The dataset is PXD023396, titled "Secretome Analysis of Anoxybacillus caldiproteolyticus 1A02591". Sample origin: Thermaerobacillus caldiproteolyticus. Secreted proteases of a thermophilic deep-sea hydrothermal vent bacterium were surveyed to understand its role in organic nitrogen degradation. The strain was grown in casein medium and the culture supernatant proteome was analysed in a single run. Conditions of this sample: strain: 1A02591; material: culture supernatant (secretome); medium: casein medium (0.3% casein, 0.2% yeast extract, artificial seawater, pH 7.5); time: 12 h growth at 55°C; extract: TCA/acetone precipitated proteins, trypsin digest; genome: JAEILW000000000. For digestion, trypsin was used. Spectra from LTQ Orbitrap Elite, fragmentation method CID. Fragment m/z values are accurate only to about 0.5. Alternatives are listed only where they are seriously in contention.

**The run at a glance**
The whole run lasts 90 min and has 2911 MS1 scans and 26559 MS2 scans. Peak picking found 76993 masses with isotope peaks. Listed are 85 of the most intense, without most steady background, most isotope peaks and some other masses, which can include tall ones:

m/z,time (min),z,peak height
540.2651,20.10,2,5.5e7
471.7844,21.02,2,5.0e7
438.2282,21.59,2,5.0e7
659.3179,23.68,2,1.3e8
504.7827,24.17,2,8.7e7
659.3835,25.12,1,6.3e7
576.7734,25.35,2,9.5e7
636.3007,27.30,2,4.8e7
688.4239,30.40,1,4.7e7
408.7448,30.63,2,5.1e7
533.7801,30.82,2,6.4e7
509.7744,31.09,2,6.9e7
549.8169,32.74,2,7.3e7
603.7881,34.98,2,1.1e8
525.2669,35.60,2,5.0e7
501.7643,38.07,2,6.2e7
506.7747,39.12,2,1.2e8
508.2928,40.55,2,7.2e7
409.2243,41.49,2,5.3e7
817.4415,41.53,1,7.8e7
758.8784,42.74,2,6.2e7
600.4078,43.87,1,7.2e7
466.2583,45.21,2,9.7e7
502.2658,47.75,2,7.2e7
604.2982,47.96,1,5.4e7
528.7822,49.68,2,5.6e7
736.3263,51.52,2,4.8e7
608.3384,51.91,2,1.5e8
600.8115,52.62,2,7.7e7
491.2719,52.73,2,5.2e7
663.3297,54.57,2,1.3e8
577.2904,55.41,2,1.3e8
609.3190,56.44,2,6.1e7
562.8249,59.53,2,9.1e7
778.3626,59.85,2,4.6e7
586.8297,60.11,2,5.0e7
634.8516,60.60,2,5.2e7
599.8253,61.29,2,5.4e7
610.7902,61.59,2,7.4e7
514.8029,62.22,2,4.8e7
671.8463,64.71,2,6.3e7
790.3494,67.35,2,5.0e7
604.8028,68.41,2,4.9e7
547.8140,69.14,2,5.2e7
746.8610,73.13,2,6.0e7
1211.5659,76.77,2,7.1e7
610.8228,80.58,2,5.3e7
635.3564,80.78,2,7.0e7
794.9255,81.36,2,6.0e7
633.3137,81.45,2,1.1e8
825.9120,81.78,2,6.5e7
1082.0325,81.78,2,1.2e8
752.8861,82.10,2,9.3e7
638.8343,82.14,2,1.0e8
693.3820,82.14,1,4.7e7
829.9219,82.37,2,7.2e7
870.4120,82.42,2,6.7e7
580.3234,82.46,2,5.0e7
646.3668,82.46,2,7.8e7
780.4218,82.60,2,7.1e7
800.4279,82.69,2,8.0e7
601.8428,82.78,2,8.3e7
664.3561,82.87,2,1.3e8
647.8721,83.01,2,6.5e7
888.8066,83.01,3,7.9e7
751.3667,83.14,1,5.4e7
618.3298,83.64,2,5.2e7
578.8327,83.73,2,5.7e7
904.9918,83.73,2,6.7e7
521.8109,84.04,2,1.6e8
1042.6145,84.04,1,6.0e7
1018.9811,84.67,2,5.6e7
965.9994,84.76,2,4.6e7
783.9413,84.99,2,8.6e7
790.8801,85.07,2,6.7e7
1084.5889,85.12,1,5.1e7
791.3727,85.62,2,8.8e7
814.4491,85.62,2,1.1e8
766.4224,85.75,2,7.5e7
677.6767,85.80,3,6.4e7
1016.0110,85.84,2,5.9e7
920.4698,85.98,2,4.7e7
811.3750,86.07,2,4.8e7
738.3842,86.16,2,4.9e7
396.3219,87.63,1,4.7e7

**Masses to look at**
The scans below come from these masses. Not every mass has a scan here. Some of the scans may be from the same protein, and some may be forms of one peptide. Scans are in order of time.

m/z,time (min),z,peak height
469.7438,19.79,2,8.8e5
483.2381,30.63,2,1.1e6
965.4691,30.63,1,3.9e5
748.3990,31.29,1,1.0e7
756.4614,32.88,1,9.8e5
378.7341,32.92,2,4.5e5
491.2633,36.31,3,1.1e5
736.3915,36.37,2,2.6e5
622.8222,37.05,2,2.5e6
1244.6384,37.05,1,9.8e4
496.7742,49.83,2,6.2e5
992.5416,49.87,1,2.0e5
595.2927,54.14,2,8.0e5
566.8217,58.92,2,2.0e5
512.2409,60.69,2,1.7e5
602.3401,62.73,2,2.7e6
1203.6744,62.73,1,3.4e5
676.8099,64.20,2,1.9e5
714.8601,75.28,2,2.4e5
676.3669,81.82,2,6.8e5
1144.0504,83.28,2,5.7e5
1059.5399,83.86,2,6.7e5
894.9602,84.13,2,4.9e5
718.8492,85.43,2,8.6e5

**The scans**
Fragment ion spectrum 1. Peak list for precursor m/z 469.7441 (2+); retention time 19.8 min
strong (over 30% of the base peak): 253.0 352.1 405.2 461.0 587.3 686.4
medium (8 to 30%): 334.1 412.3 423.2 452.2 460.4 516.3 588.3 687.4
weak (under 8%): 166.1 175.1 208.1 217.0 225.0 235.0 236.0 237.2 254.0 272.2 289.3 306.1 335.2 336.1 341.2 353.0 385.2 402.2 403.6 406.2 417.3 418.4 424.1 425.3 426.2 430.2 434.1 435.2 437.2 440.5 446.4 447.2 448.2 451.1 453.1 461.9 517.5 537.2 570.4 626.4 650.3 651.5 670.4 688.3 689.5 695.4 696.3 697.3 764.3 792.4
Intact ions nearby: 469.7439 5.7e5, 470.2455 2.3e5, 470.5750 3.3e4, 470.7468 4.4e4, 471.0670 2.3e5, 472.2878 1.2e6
Putative peptide: DHVANINR (confidence 0.99)
Source protein: protein-serine/threonine phosphatase (HNR31_000809, A0A7V9Z4S9, Thermaerobacillus caldiproteolyticus)
Interpreted peaks: 175.1 y1+; 402.2 y3+; 516.3 y4+; 587.3 y5+; 686.4 y6+; 412.3 y7++; 253.0 b2+; 352.1 b3+; 423.2 b4+; 650.3 b6+; 764.3 b7+; 235.0 b2-H2O+; 334.1 b3-H2O+; 405.2 b4-H2O+; 225.0 a2+; 461.0 parent-H2O++; 353.0 b3+ isotope; 406.2 b4-H2O+ isotope; 424.1 b4+ isotope; 517.5 y4+ isotope; 588.3 y5+ isotope; 651.5 b6+ isotope; 687.4 y6+ isotope

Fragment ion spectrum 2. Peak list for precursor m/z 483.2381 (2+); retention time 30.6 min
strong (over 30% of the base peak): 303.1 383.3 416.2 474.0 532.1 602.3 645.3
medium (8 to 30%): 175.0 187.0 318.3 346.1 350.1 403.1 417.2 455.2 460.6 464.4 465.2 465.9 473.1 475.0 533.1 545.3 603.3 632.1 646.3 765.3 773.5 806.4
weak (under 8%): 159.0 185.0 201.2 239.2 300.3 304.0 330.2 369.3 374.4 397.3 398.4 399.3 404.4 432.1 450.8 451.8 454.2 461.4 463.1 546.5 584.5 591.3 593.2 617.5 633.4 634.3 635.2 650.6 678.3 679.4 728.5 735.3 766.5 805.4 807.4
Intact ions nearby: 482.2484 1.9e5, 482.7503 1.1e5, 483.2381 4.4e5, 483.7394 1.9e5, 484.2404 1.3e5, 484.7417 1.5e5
Putative peptide: EAYGEIQR (confidence 0.99)
Source protein: Malonate-semialdehyde dehydrogenase (iolA, A0A7W0BYU4, Thermaerobacillus caldiproteolyticus)
Interpreted peaks: 175.0 y1+; 303.1 y2+; 416.2 y3+; 545.3 y4+; 602.3 y5+; 765.3 y6+; 383.3 y6++; 346.1 b3-H2O+; 403.1 b4-H2O+; 532.1 b5-H2O+; 645.3 b6-H2O+; 474.0 parent-H2O++; 417.2 y3+ isotope; 533.1 b5-H2O+ isotope; 603.3 y5+ isotope; 646.3 b6-H2O+ isotope; 766.5 y6+ isotope

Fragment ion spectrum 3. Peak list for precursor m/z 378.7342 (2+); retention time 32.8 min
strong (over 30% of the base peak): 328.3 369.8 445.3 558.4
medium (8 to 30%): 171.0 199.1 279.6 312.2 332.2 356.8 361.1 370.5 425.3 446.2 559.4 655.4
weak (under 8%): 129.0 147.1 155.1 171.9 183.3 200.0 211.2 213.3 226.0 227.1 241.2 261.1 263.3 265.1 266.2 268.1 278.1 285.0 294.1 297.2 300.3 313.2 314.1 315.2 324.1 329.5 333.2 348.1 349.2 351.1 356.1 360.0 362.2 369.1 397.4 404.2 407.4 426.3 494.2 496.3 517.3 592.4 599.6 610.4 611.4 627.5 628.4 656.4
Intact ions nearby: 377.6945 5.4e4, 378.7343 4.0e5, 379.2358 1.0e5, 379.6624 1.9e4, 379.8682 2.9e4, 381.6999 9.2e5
Putative peptide: TPILANK (confidence 0.99)
Source protein: Malonate-semialdehyde dehydrogenase (iolA, A0A7W0BYU4, Thermaerobacillus caldiproteolyticus)
Interpreted peaks: 147.1 y1+; 261.1 y2+; 332.2 y3+; 445.3 y4+; 558.4 y5+; 279.6 y5++; 655.4 y6+; 328.3 y6++; 199.1 b2+; 312.2 b3+; 425.3 b4+; 496.3 b5+; 610.4 b6+; 294.1 b3-H2O+; 171.0 a2+; 369.8 parent-H2O++; 370.5 parent-NH3++; 426.3 b4+ isotope; 446.2 y4+ isotope; 559.4 y5+ isotope; 656.4 y6+ isotope

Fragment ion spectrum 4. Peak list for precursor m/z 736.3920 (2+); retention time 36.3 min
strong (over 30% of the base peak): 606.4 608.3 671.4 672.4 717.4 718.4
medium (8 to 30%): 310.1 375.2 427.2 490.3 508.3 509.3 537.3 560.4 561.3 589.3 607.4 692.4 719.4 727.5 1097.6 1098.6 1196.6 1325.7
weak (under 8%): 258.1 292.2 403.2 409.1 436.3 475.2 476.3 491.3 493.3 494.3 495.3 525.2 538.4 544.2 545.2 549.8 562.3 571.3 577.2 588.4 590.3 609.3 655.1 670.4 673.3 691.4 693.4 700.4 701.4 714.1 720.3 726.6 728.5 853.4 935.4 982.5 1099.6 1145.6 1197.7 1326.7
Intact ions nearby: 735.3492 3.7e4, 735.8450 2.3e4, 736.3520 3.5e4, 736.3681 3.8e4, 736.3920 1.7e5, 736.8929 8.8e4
Putative peptide: ARVPISTQEDVEK (confidence 0.99)
Source protein: Malonate-semialdehyde dehydrogenase (iolA, A0A7W0BYU4, Thermaerobacillus caldiproteolyticus)
Interpreted peaks: 375.2 y3+; 490.3 y4+; 935.4 y8+; 1145.6 y10+; 537.3 b5+; 853.4 b8+; 427.2 b8++; 982.5 b9+; 1097.6 b10+; 1196.6 b11+; 1325.7 b12+; 258.1 y2-H2O+; 310.1 b3-NH3+; 606.4 b6-H2O+; 727.5 parent-H2O++; 491.3 y4+ isotope; 538.4 b5+ isotope; 1098.6 b10+ isotope; 1197.7 b11+ isotope; 1326.7 b12+ isotope

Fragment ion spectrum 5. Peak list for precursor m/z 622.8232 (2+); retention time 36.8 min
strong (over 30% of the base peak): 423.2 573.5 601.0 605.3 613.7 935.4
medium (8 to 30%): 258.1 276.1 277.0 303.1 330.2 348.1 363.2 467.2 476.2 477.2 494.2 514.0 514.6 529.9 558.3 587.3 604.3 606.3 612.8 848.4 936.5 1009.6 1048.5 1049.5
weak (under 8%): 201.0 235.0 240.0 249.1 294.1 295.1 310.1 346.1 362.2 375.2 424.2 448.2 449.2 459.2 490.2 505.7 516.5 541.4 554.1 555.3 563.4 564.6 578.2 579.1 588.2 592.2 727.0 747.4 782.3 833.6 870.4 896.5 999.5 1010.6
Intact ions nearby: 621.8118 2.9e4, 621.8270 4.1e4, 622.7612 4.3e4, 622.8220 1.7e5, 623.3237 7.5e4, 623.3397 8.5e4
Relative to scan 4, the neutral mass is about 227.14 Da lighter. The peaks in common include scan 4's y3+, y4+ and y8+. Moved by the same mass: scan 4's b10+ to 870.4 (b8+ here).
Putative peptide: VPISTQEDVEK (confidence 0.99)
Source protein: Malonate-semialdehyde dehydrogenase (iolA, A0A7W0BYU4, Thermaerobacillus caldiproteolyticus)
Interpreted peaks: 276.1 y2+; 375.2 y3+; 490.2 y4+; 747.4 y6+; 848.4 y7+; 935.4 y8+; 1048.5 y9+; 573.5 y10++; 870.4 b8+; 258.1 y2-H2O+; 613.7 parent-H2O++; 936.5 y8+ isotope; 1049.5 y9+ isotope

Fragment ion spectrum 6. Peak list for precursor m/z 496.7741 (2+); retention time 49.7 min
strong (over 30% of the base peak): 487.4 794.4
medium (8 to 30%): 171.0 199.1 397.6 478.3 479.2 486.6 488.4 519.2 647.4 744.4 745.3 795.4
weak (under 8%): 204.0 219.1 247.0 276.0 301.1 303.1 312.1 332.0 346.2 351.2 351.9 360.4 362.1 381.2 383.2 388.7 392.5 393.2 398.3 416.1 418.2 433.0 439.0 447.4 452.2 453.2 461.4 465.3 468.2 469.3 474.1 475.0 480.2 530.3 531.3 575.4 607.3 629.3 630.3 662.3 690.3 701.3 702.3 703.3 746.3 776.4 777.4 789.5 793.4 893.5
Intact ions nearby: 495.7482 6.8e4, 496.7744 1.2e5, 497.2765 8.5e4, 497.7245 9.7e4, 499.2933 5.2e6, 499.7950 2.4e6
Putative peptide: VVFQTDVGK (confidence 0.99)
Source protein: protein-serine/threonine phosphatase (HNR31_000809, A0A7V9Z4S9, Thermaerobacillus caldiproteolyticus)
Interpreted peaks: 204.0 y2+; 303.1 y3+; 418.2 y4+; 519.2 y5+; 647.4 y6+; 794.4 y7+; 397.6 y7++; 893.5 y8+; 199.1 b2+; 346.2 b3+; 474.1 b4+; 575.4 b5+; 690.3 b6+; 789.5 b7+; 629.3 y6-H2O+; 776.4 y7-H2O+; 171.0 a2+; 487.4 parent-H2O++; 795.4 y7+ isotope

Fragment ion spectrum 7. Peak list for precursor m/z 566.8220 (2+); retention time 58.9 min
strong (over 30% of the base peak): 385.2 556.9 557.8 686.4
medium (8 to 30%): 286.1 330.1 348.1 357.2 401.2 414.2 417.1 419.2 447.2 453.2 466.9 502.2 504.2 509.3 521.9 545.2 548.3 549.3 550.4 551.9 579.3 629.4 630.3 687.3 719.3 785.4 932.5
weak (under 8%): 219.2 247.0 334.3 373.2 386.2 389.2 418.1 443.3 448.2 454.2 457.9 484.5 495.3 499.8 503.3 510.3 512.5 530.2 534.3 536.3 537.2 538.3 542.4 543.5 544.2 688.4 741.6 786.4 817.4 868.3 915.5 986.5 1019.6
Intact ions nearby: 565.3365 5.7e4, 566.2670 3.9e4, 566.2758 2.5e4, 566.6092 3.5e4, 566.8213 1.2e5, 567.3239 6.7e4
Putative peptide: ISFVGSQPVAK (confidence 0.99)
Source protein: Malonate-semialdehyde dehydrogenase (iolA, A0A7W0BYU4, Thermaerobacillus caldiproteolyticus)
Interpreted peaks: 414.2 y4+; 542.4 y5+; 629.4 y6+; 686.4 y7+; 785.4 y8+; 932.5 y9+; 466.9 y9++; 1019.6 y10+; 348.1 b3+; 447.2 b4+; 504.2 b5+; 719.3 b7+; 986.5 b10+; 330.1 b3-H2O+; 419.2 a4+; 557.8 parent-H2O++; 448.2 b4+ isotope; 687.3 y7+ isotope; 786.4 y8+ isotope

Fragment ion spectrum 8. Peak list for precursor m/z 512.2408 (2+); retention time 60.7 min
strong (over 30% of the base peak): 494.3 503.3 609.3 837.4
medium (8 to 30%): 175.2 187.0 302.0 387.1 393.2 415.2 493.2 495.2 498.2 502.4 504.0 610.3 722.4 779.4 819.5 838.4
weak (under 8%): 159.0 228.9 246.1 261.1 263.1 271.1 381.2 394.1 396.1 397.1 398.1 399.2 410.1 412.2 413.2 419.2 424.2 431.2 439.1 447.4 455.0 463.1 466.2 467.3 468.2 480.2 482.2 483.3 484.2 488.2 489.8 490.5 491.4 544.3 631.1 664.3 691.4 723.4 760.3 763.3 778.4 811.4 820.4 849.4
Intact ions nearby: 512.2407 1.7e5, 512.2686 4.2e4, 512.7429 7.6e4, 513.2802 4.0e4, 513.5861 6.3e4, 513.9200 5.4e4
Putative peptide: GEDLTDFAR (confidence 0.99)
Source protein: Serine--tRNA ligase (serS, A0A7V9ZAK9, Thermaerobacillus caldiproteolyticus)
Interpreted peaks: 175.2 y1+; 246.1 y2+; 393.2 y3+; 609.3 y5+; 722.4 y6+; 837.4 y7+; 419.2 y7++; 187.0 b2+; 302.0 b3+; 415.2 b4+; 631.1 b6+; 778.4 b7+; 849.4 b8+; 397.1 b4-H2O+; 498.2 b5-H2O+; 760.3 b7-H2O+; 159.0 a2+; 488.2 a5+; 503.3 parent-H2O++; 394.1 y3+ isotope; 610.3 y5+ isotope; 723.4 y6+ isotope; 838.4 y7+ isotope

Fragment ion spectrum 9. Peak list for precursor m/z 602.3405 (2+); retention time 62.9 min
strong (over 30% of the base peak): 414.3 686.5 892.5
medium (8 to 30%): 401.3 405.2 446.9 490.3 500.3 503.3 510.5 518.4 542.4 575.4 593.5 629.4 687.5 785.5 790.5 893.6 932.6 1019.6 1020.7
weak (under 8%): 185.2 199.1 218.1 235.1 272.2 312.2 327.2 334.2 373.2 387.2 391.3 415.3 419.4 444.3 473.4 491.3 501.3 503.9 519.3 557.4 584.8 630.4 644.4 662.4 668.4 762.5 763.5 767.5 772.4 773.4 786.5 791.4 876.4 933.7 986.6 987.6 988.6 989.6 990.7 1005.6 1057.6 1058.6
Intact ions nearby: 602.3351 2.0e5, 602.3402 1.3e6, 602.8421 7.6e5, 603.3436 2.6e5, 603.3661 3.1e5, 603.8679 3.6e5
Compared with scan 7, the neutral mass is about 71.04 Da heavier. The peaks in common include scan 7's y4+, y5+, y6+, y7+, y8+, y9+ and y10+. Moved by the same mass: scan 7's b3+ to 419.4 (b4+ here), b4+ to 518.4 (b5+ here), b5+ to 575.4 (b6+ here), b7+ to 790.5 (b8+ here), b10+ to 1057.6 (b11+ here).
Putative peptide: AISFVGSQPVAK (confidence 0.99)
Source protein: Malonate-semialdehyde dehydrogenase (iolA, A0A7W0BYU4, Thermaerobacillus caldiproteolyticus)
Interpreted peaks: 218.1 y2+; 414.3 y4+; 542.4 y5+; 629.4 y6+; 686.5 y7+; 785.5 y8+; 932.6 y9+; 1019.6 y10+; 510.5 y10++; 185.2 b2+; 272.2 b3+; 419.4 b4+; 518.4 b5+; 575.4 b6+; 662.4 b7+; 790.5 b8+; 986.6 b10+; 1057.6 b11+; 668.4 y7-H2O+; 767.5 y8-H2O+; 401.3 b4-H2O+; 500.3 b5-H2O+; 557.4 b6-H2O+; 644.4 b7-H2O+; 772.4 b8-H2O+; 391.3 a4+; 490.3 a5+; 593.5 parent-H2O++; 415.3 y4+ isotope; 501.3 b5-H2O+ isotope; 519.3 b5+ isotope; 630.4 y6+ isotope; 687.5 y7+ isotope; 786.5 y8+ isotope; 791.4 b8+ isotope; 933.7 y9+ isotope; 987.6 b10+ isotope; 1020.7 y10+ isotope; 1058.6 b11+ isotope

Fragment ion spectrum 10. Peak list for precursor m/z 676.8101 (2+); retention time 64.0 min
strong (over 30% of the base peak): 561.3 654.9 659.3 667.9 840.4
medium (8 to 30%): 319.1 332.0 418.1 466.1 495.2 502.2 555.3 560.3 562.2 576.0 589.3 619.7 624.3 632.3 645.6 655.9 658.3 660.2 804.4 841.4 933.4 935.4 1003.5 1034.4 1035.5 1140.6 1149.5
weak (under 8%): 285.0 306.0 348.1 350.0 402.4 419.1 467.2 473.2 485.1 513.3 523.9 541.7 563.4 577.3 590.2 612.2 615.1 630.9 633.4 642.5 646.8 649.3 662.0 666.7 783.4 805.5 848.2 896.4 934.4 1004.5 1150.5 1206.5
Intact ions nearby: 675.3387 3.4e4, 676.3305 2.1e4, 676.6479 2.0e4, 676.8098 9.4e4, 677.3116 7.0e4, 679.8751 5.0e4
Putative peptide: DSFYGDLHVN(+0.98)GK (confidence 0.98)
Source protein: Malonate-semialdehyde dehydrogenase (iolA, A0A7W0BYU4, Thermaerobacillus caldiproteolyticus)
Interpreted peaks: 319.1 y3+; 418.1 y4+; 555.3 y5+; 783.4 y7+; 840.4 y8+; 1003.5 y9+; 502.2 y9++; 576.0 y10++; 619.7 y11++; 350.0 b3+; 513.3 b4+; 935.4 b8+; 1034.4 b9+; 1149.5 b10+; 1206.5 b11+; 332.0 b3-H2O+; 495.2 b4-H2O+; 485.1 a4+; 667.9 parent-H2O++; 841.4 y8+ isotope; 1004.5 y9+ isotope; 1035.5 b9+ isotope

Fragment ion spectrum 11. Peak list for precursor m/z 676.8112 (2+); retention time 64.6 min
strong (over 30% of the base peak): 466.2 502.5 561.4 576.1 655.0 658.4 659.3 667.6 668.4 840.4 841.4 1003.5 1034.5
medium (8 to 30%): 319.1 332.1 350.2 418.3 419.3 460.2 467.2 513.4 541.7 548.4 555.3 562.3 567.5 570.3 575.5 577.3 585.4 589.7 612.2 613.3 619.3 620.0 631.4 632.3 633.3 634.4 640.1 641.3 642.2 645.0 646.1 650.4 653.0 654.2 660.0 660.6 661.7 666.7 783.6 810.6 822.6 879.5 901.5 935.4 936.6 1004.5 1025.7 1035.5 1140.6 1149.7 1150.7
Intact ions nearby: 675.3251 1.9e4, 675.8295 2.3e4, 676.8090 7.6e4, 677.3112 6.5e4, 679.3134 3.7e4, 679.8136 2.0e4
Same precursor as scan 10. Shared peaks include that scan's y3+, y4+, y5+, y8+, y9+, y9++, y10++ and y11++.
Putative peptide: DSFYGDLHVN(+0.98)GK (confidence 0.98)
Source protein: Malonate-semialdehyde dehydrogenase (iolA, A0A7W0BYU4, Thermaerobacillus caldiproteolyticus)
Interpreted peaks: 319.1 y3+; 418.3 y4+; 555.3 y5+; 840.4 y8+; 1003.5 y9+; 502.5 y9++; 576.1 y10++; 619.3 y11++; 350.2 b3+; 570.3 b5+; 935.4 b8+; 1034.5 b9+; 332.1 b3-H2O+; 667.6 parent-H2O++; 841.4 y8+ isotope; 936.6 b8+ isotope; 1004.5 y9+ isotope; 1035.5 b9+ isotope

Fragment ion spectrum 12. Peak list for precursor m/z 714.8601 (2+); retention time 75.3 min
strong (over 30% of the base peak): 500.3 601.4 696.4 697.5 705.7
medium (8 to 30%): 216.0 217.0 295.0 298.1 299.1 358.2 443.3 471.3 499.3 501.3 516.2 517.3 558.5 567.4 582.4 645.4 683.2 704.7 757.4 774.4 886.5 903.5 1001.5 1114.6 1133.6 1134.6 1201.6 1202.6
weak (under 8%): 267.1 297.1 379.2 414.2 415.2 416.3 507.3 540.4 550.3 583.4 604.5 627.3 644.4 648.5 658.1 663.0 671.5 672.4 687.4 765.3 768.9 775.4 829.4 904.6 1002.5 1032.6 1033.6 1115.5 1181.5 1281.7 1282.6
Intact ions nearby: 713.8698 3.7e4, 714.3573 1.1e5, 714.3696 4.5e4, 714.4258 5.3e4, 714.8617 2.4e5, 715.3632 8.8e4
Putative peptide: NISLDELQHMTK (confidence 0.99)
Source protein: Cytoskeletal protein RodZ (HNR31_003380, A0A7V9Z9L1, Thermaerobacillus caldiproteolyticus)
Interpreted peaks: 379.2 y3+; 516.2 y4+; 644.4 y5+; 757.4 y6+; 886.5 y7+; 1001.5 y8+; 1114.6 y9+; 1201.6 y10+; 601.4 y10++; 658.1 y11++; 672.4 b6+; 1181.5 b10+; 499.3 y4-NH3+; 627.3 y5-NH3+; 297.1 b3-H2O+; 298.1 b3-NH3+; 1032.6 b9-H2O+; 705.7 parent-H2O++; 1002.5 y8+ isotope; 1115.5 y9+ isotope; 1202.6 y10+ isotope

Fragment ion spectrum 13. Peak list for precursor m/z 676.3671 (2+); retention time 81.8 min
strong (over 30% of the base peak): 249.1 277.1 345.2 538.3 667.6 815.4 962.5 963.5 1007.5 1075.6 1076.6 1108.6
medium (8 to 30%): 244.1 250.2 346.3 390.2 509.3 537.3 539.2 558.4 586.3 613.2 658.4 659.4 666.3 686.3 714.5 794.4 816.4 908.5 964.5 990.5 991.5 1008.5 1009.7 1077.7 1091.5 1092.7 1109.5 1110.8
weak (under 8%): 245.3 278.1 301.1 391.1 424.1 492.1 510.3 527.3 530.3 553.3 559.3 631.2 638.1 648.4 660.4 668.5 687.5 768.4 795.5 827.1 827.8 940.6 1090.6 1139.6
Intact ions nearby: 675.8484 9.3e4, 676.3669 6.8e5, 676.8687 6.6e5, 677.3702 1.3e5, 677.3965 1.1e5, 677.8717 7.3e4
Putative peptide: YILFEQNVTPK (confidence 0.99)
Source protein: Zinc transport system substrate-binding protein (HNR31_000658, A0A7W0BWV6, Thermaerobacillus caldiproteolyticus)
Interpreted peaks: 244.1 y2+; 345.2 y3+; 558.4 y5+; 686.3 y6+; 815.4 y7+; 962.5 y8+; 1075.6 y9+; 538.3 y9++; 277.1 b2+; 390.2 b3+; 537.3 b4+; 666.3 b5+; 794.4 b6+; 908.5 b7+; 1007.5 b8+; 1108.6 b9+; 648.4 b5-H2O+; 990.5 b8-NH3+; 1090.6 b9-H2O+; 1091.5 b9-NH3+; 249.1 a2+; 509.3 a4+; 667.6 parent-H2O++; 391.1 b3+ isotope; 559.3 y5+ isotope; 795.5 b6+ isotope; 816.4 y7+ isotope; 963.5 y8+ isotope; 1008.5 b8+ isotope; 1076.6 y9+ isotope; 1092.7 b9-NH3+ isotope; 1109.5 b9+ isotope

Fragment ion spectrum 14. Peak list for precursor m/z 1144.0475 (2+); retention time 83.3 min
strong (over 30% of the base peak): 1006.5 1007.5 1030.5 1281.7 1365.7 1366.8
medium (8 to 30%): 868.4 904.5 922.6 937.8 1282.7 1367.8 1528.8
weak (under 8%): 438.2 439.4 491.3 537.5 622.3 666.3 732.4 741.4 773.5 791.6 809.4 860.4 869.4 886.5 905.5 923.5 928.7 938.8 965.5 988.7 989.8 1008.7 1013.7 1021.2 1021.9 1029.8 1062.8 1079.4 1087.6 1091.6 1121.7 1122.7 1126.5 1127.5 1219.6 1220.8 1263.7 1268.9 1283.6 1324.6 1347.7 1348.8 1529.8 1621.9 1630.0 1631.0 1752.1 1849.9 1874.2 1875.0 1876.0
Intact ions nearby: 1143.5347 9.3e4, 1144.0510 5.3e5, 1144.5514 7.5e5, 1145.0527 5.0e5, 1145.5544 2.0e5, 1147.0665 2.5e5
Putative peptide: IN(+0.98)GQPFTYPFDPKDEVYQK (confidence 0.55)
Source protein: Cytoskeletal protein RodZ (HNR31_003380, A0A7V9Z9L1, Thermaerobacillus caldiproteolyticus), if the peptide is right
Interpreted peaks: 438.2 y3+; 537.5 y4+; 666.3 y5+; 1006.5 y8+; 1121.7 y9+; 1365.7 y11+; 1528.8 y12+; 1630.0 y13+; 937.8 y15++; 1030.5 y17++; 1087.6 y18++; 922.6 b8+; 1281.7 b11+; 1621.9 b14+; 1849.9 b16+; 988.7 y8-H2O+; 1347.7 y11-H2O+; 1348.8 y11-NH3+; 741.4 b7-H2O+; 904.5 b8-H2O+; 1263.7 b11-H2O+; 923.5 b8+ isotope; 1007.5 y8+ isotope; 1122.7 y9+ isotope; 1282.7 b11+ isotope; 1366.8 y11+ isotope; 1529.8 y12+ isotope; 1631.0 y13+ isotope

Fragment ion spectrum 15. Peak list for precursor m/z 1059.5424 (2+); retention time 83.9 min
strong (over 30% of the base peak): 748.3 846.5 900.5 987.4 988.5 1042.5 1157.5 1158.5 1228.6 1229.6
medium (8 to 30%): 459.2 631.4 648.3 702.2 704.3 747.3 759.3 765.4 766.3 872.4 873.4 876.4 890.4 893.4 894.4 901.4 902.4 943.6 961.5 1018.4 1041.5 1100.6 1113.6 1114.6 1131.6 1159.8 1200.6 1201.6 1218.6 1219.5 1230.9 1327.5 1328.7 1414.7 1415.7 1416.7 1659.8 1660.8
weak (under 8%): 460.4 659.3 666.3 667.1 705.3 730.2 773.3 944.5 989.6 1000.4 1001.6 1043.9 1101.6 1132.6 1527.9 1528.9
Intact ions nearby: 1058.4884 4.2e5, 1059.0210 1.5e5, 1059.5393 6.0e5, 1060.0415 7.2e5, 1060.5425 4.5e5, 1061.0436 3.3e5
Putative peptide: YGIEQLSVAGLSPTNEPSQK (confidence 0.99)
Source protein: Zinc transport system substrate-binding protein (HNR31_000658, A0A7W0BWV6, Thermaerobacillus caldiproteolyticus)
Interpreted peaks: 459.2 y4+; 702.2 y6+; 900.5 y8+; 987.4 y9+; 1100.6 y10+; 1157.5 y11+; 1228.6 y12+; 1327.5 y13+; 1414.7 y14+; 1527.9 y15+; 893.4 y17++; 704.3 b6+; 890.4 b8+; 961.5 b9+; 1018.4 b10+; 1131.6 b11+; 1218.6 b12+; 1416.7 b14+; 1659.8 b16+; 773.3 b7-H2O+; 872.4 b8-H2O+; 943.6 b9-H2O+; 1000.4 b10-H2O+; 1113.6 b11-H2O+; 1200.6 b12-H2O+; 1201.6 b12-NH3+; 901.4 y8+ isotope; 988.5 y9+ isotope; 1101.6 y10+ isotope; 1132.6 b11+ isotope; 1158.5 y11+ isotope; 1219.5 b12+ isotope; 1229.6 y12+ isotope; 1328.7 y13+ isotope; 1415.7 y14+ isotope; 1528.9 y15+ isotope; 1660.8 b16+ isotope

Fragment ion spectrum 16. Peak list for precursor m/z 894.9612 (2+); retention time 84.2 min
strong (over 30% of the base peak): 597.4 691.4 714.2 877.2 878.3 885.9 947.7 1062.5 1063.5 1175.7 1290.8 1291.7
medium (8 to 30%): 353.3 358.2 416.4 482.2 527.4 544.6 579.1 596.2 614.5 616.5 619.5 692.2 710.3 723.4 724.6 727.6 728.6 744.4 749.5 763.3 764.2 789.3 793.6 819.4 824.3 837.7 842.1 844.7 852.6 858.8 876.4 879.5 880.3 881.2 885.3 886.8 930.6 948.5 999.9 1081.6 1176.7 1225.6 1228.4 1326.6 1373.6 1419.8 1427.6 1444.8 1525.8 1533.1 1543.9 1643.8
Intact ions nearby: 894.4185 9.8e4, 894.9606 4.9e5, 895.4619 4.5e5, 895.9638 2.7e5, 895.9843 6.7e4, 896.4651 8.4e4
Putative peptide: QQLEDLDQQFQAVVK (confidence 0.99)
Source protein: Zinc transport system substrate-binding protein (HNR31_000658, A0A7W0BWV6, Thermaerobacillus caldiproteolyticus)
Interpreted peaks: 416.4 y4+; 544.6 y5+; 691.4 y6+; 819.4 y7+; 947.7 y8+; 1062.5 y9+; 1175.7 y10+; 1290.8 y11+; 1419.8 y12+; 1533.1 y13+; 614.5 b5+; 727.6 b6+; 1373.6 b11+; 1444.8 b12+; 1543.9 b13+; 527.4 y5-NH3+; 930.6 y8-NH3+; 1643.8 y14-NH3+; 353.3 b3-NH3+; 482.2 b4-NH3+; 596.2 b5-H2O+; 597.4 b5-NH3+; 710.3 b6-NH3+; 1081.6 b9-NH3+; 1427.6 b12-NH3+; 1525.8 b13-H2O+; 885.9 parent-H2O++; 692.2 y6+ isotope; 948.5 y8+ isotope; 1063.5 y9+ isotope; 1176.7 y10+ isotope; 1291.7 y11+ isotope

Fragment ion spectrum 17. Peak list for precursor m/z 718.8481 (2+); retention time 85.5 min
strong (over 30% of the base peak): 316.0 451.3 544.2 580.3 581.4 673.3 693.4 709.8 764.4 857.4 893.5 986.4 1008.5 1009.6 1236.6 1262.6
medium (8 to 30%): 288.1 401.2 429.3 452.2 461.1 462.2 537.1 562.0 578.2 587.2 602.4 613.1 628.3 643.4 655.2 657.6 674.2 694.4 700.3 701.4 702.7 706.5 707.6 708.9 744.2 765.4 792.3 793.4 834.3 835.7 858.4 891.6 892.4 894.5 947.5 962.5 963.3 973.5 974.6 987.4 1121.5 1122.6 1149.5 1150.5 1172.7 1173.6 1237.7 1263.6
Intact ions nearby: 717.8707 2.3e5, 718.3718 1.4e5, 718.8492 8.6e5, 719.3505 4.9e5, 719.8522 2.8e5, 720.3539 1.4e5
Putative peptide: AEDLDEALEYIR (confidence 0.99)
Source protein: Malonate-semialdehyde dehydrogenase (iolA, A0A7W0BYU4, Thermaerobacillus caldiproteolyticus)
Interpreted peaks: 451.3 y3+; 580.3 y4+; 693.4 y5+; 764.4 y6+; 893.5 y7+; 1008.5 y8+; 1121.5 y9+; 1236.6 y10+; 316.0 b3+; 429.3 b4+; 544.2 b5+; 673.3 b6+; 744.2 b7+; 857.4 b8+; 986.4 b9+; 1149.5 b10+; 1262.6 b11+; 655.2 b6-H2O+; 401.2 a4+; 288.1 a3+ or y2+; 709.8 parent-H2O++; 452.2 y3+ isotope; 581.4 y4+ isotope; 674.2 b6+ isotope; 694.4 y5+ isotope; 765.4 y6+ isotope; 858.4 b8+ isotope; 894.5 y7+ isotope; 987.4 b9+ isotope; 1009.6 y8+ isotope; 1150.5 b10+ isotope; 1237.7 y10+ isotope; 1263.6 b11+ isotope

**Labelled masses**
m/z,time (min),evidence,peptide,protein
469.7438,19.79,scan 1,DHVANINR,protein-serine/threonine phosphatase (A0A7V9Z4S9)
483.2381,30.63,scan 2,EAYGEIQR,iolA
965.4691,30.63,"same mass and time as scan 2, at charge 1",EAYGEIQR,iolA
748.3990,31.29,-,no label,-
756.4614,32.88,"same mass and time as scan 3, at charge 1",TPILANK,iolA
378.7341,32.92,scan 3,TPILANK,iolA
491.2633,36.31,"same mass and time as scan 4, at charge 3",ARVPISTQEDVEK,iolA
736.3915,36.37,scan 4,ARVPISTQEDVEK,iolA
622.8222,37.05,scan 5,VPISTQEDVEK,iolA
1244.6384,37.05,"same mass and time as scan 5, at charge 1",VPISTQEDVEK,iolA
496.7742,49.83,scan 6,VVFQTDVGK,protein-serine/threonine phosphatase (A0A7V9Z4S9)
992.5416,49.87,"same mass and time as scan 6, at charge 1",VVFQTDVGK,protein-serine/threonine phosphatase (A0A7V9Z4S9)
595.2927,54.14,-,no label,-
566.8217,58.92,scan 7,ISFVGSQPVAK,iolA
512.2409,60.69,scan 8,GEDLTDFAR,serS
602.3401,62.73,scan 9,AISFVGSQPVAK,iolA
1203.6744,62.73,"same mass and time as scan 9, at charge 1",AISFVGSQPVAK,iolA
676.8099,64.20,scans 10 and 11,DSFYGDLHVN(+0.98)GK,iolA
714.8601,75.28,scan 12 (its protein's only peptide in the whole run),NISLDELQHMTK,Cytoskeletal protein RodZ (A0A7V9Z9L1) (rests on one peptide)
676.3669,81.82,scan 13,YILFEQNVTPK,Zinc transport system substrate-binding protein (A0A7W0BWV6)
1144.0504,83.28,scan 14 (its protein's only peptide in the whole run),IN(+0.98)GQPFTYPFDPKDEVYQK (uncertain),"Cytoskeletal protein RodZ (A0A7V9Z9L1), if the peptide is right (rests on one peptide)"
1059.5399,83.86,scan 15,YGIEQLSVAGLSPTNEPSQK,Zinc transport system substrate-binding protein (A0A7W0BWV6)
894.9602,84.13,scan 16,QQLEDLDQQFQAVVK,Zinc transport system substrate-binding protein (A0A7W0BWV6)
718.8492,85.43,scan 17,AEDLDEALEYIR,iolA

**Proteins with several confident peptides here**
- Scans 1 and 6: 2 peptides of protein-serine/threonine phosphatase (HNR31_000809, A0A7V9Z4S9, Thermaerobacillus caldiproteolyticus). These scans cover residues 3-11 and 77-84 of its 249 residues.
- Scans 2, 3, 4, 5, 7, 9, 10, 11 and 17: 8 peptides of Malonate-semialdehyde dehydrogenase (iolA, A0A7W0BYU4, Thermaerobacillus caldiproteolyticus). These scans cover residues 40-52, 104-111, 185-191, 227-238, 398-409 and 459-470 of its 488 residues.
- Scans 13, 15 and 16: 3 peptides of Zinc transport system substrate-binding protein (HNR31_000658, A0A7W0BWV6, Thermaerobacillus caldiproteolyticus). These scans cover residues 190-204, 225-244 and 260-270 of its 319 residues.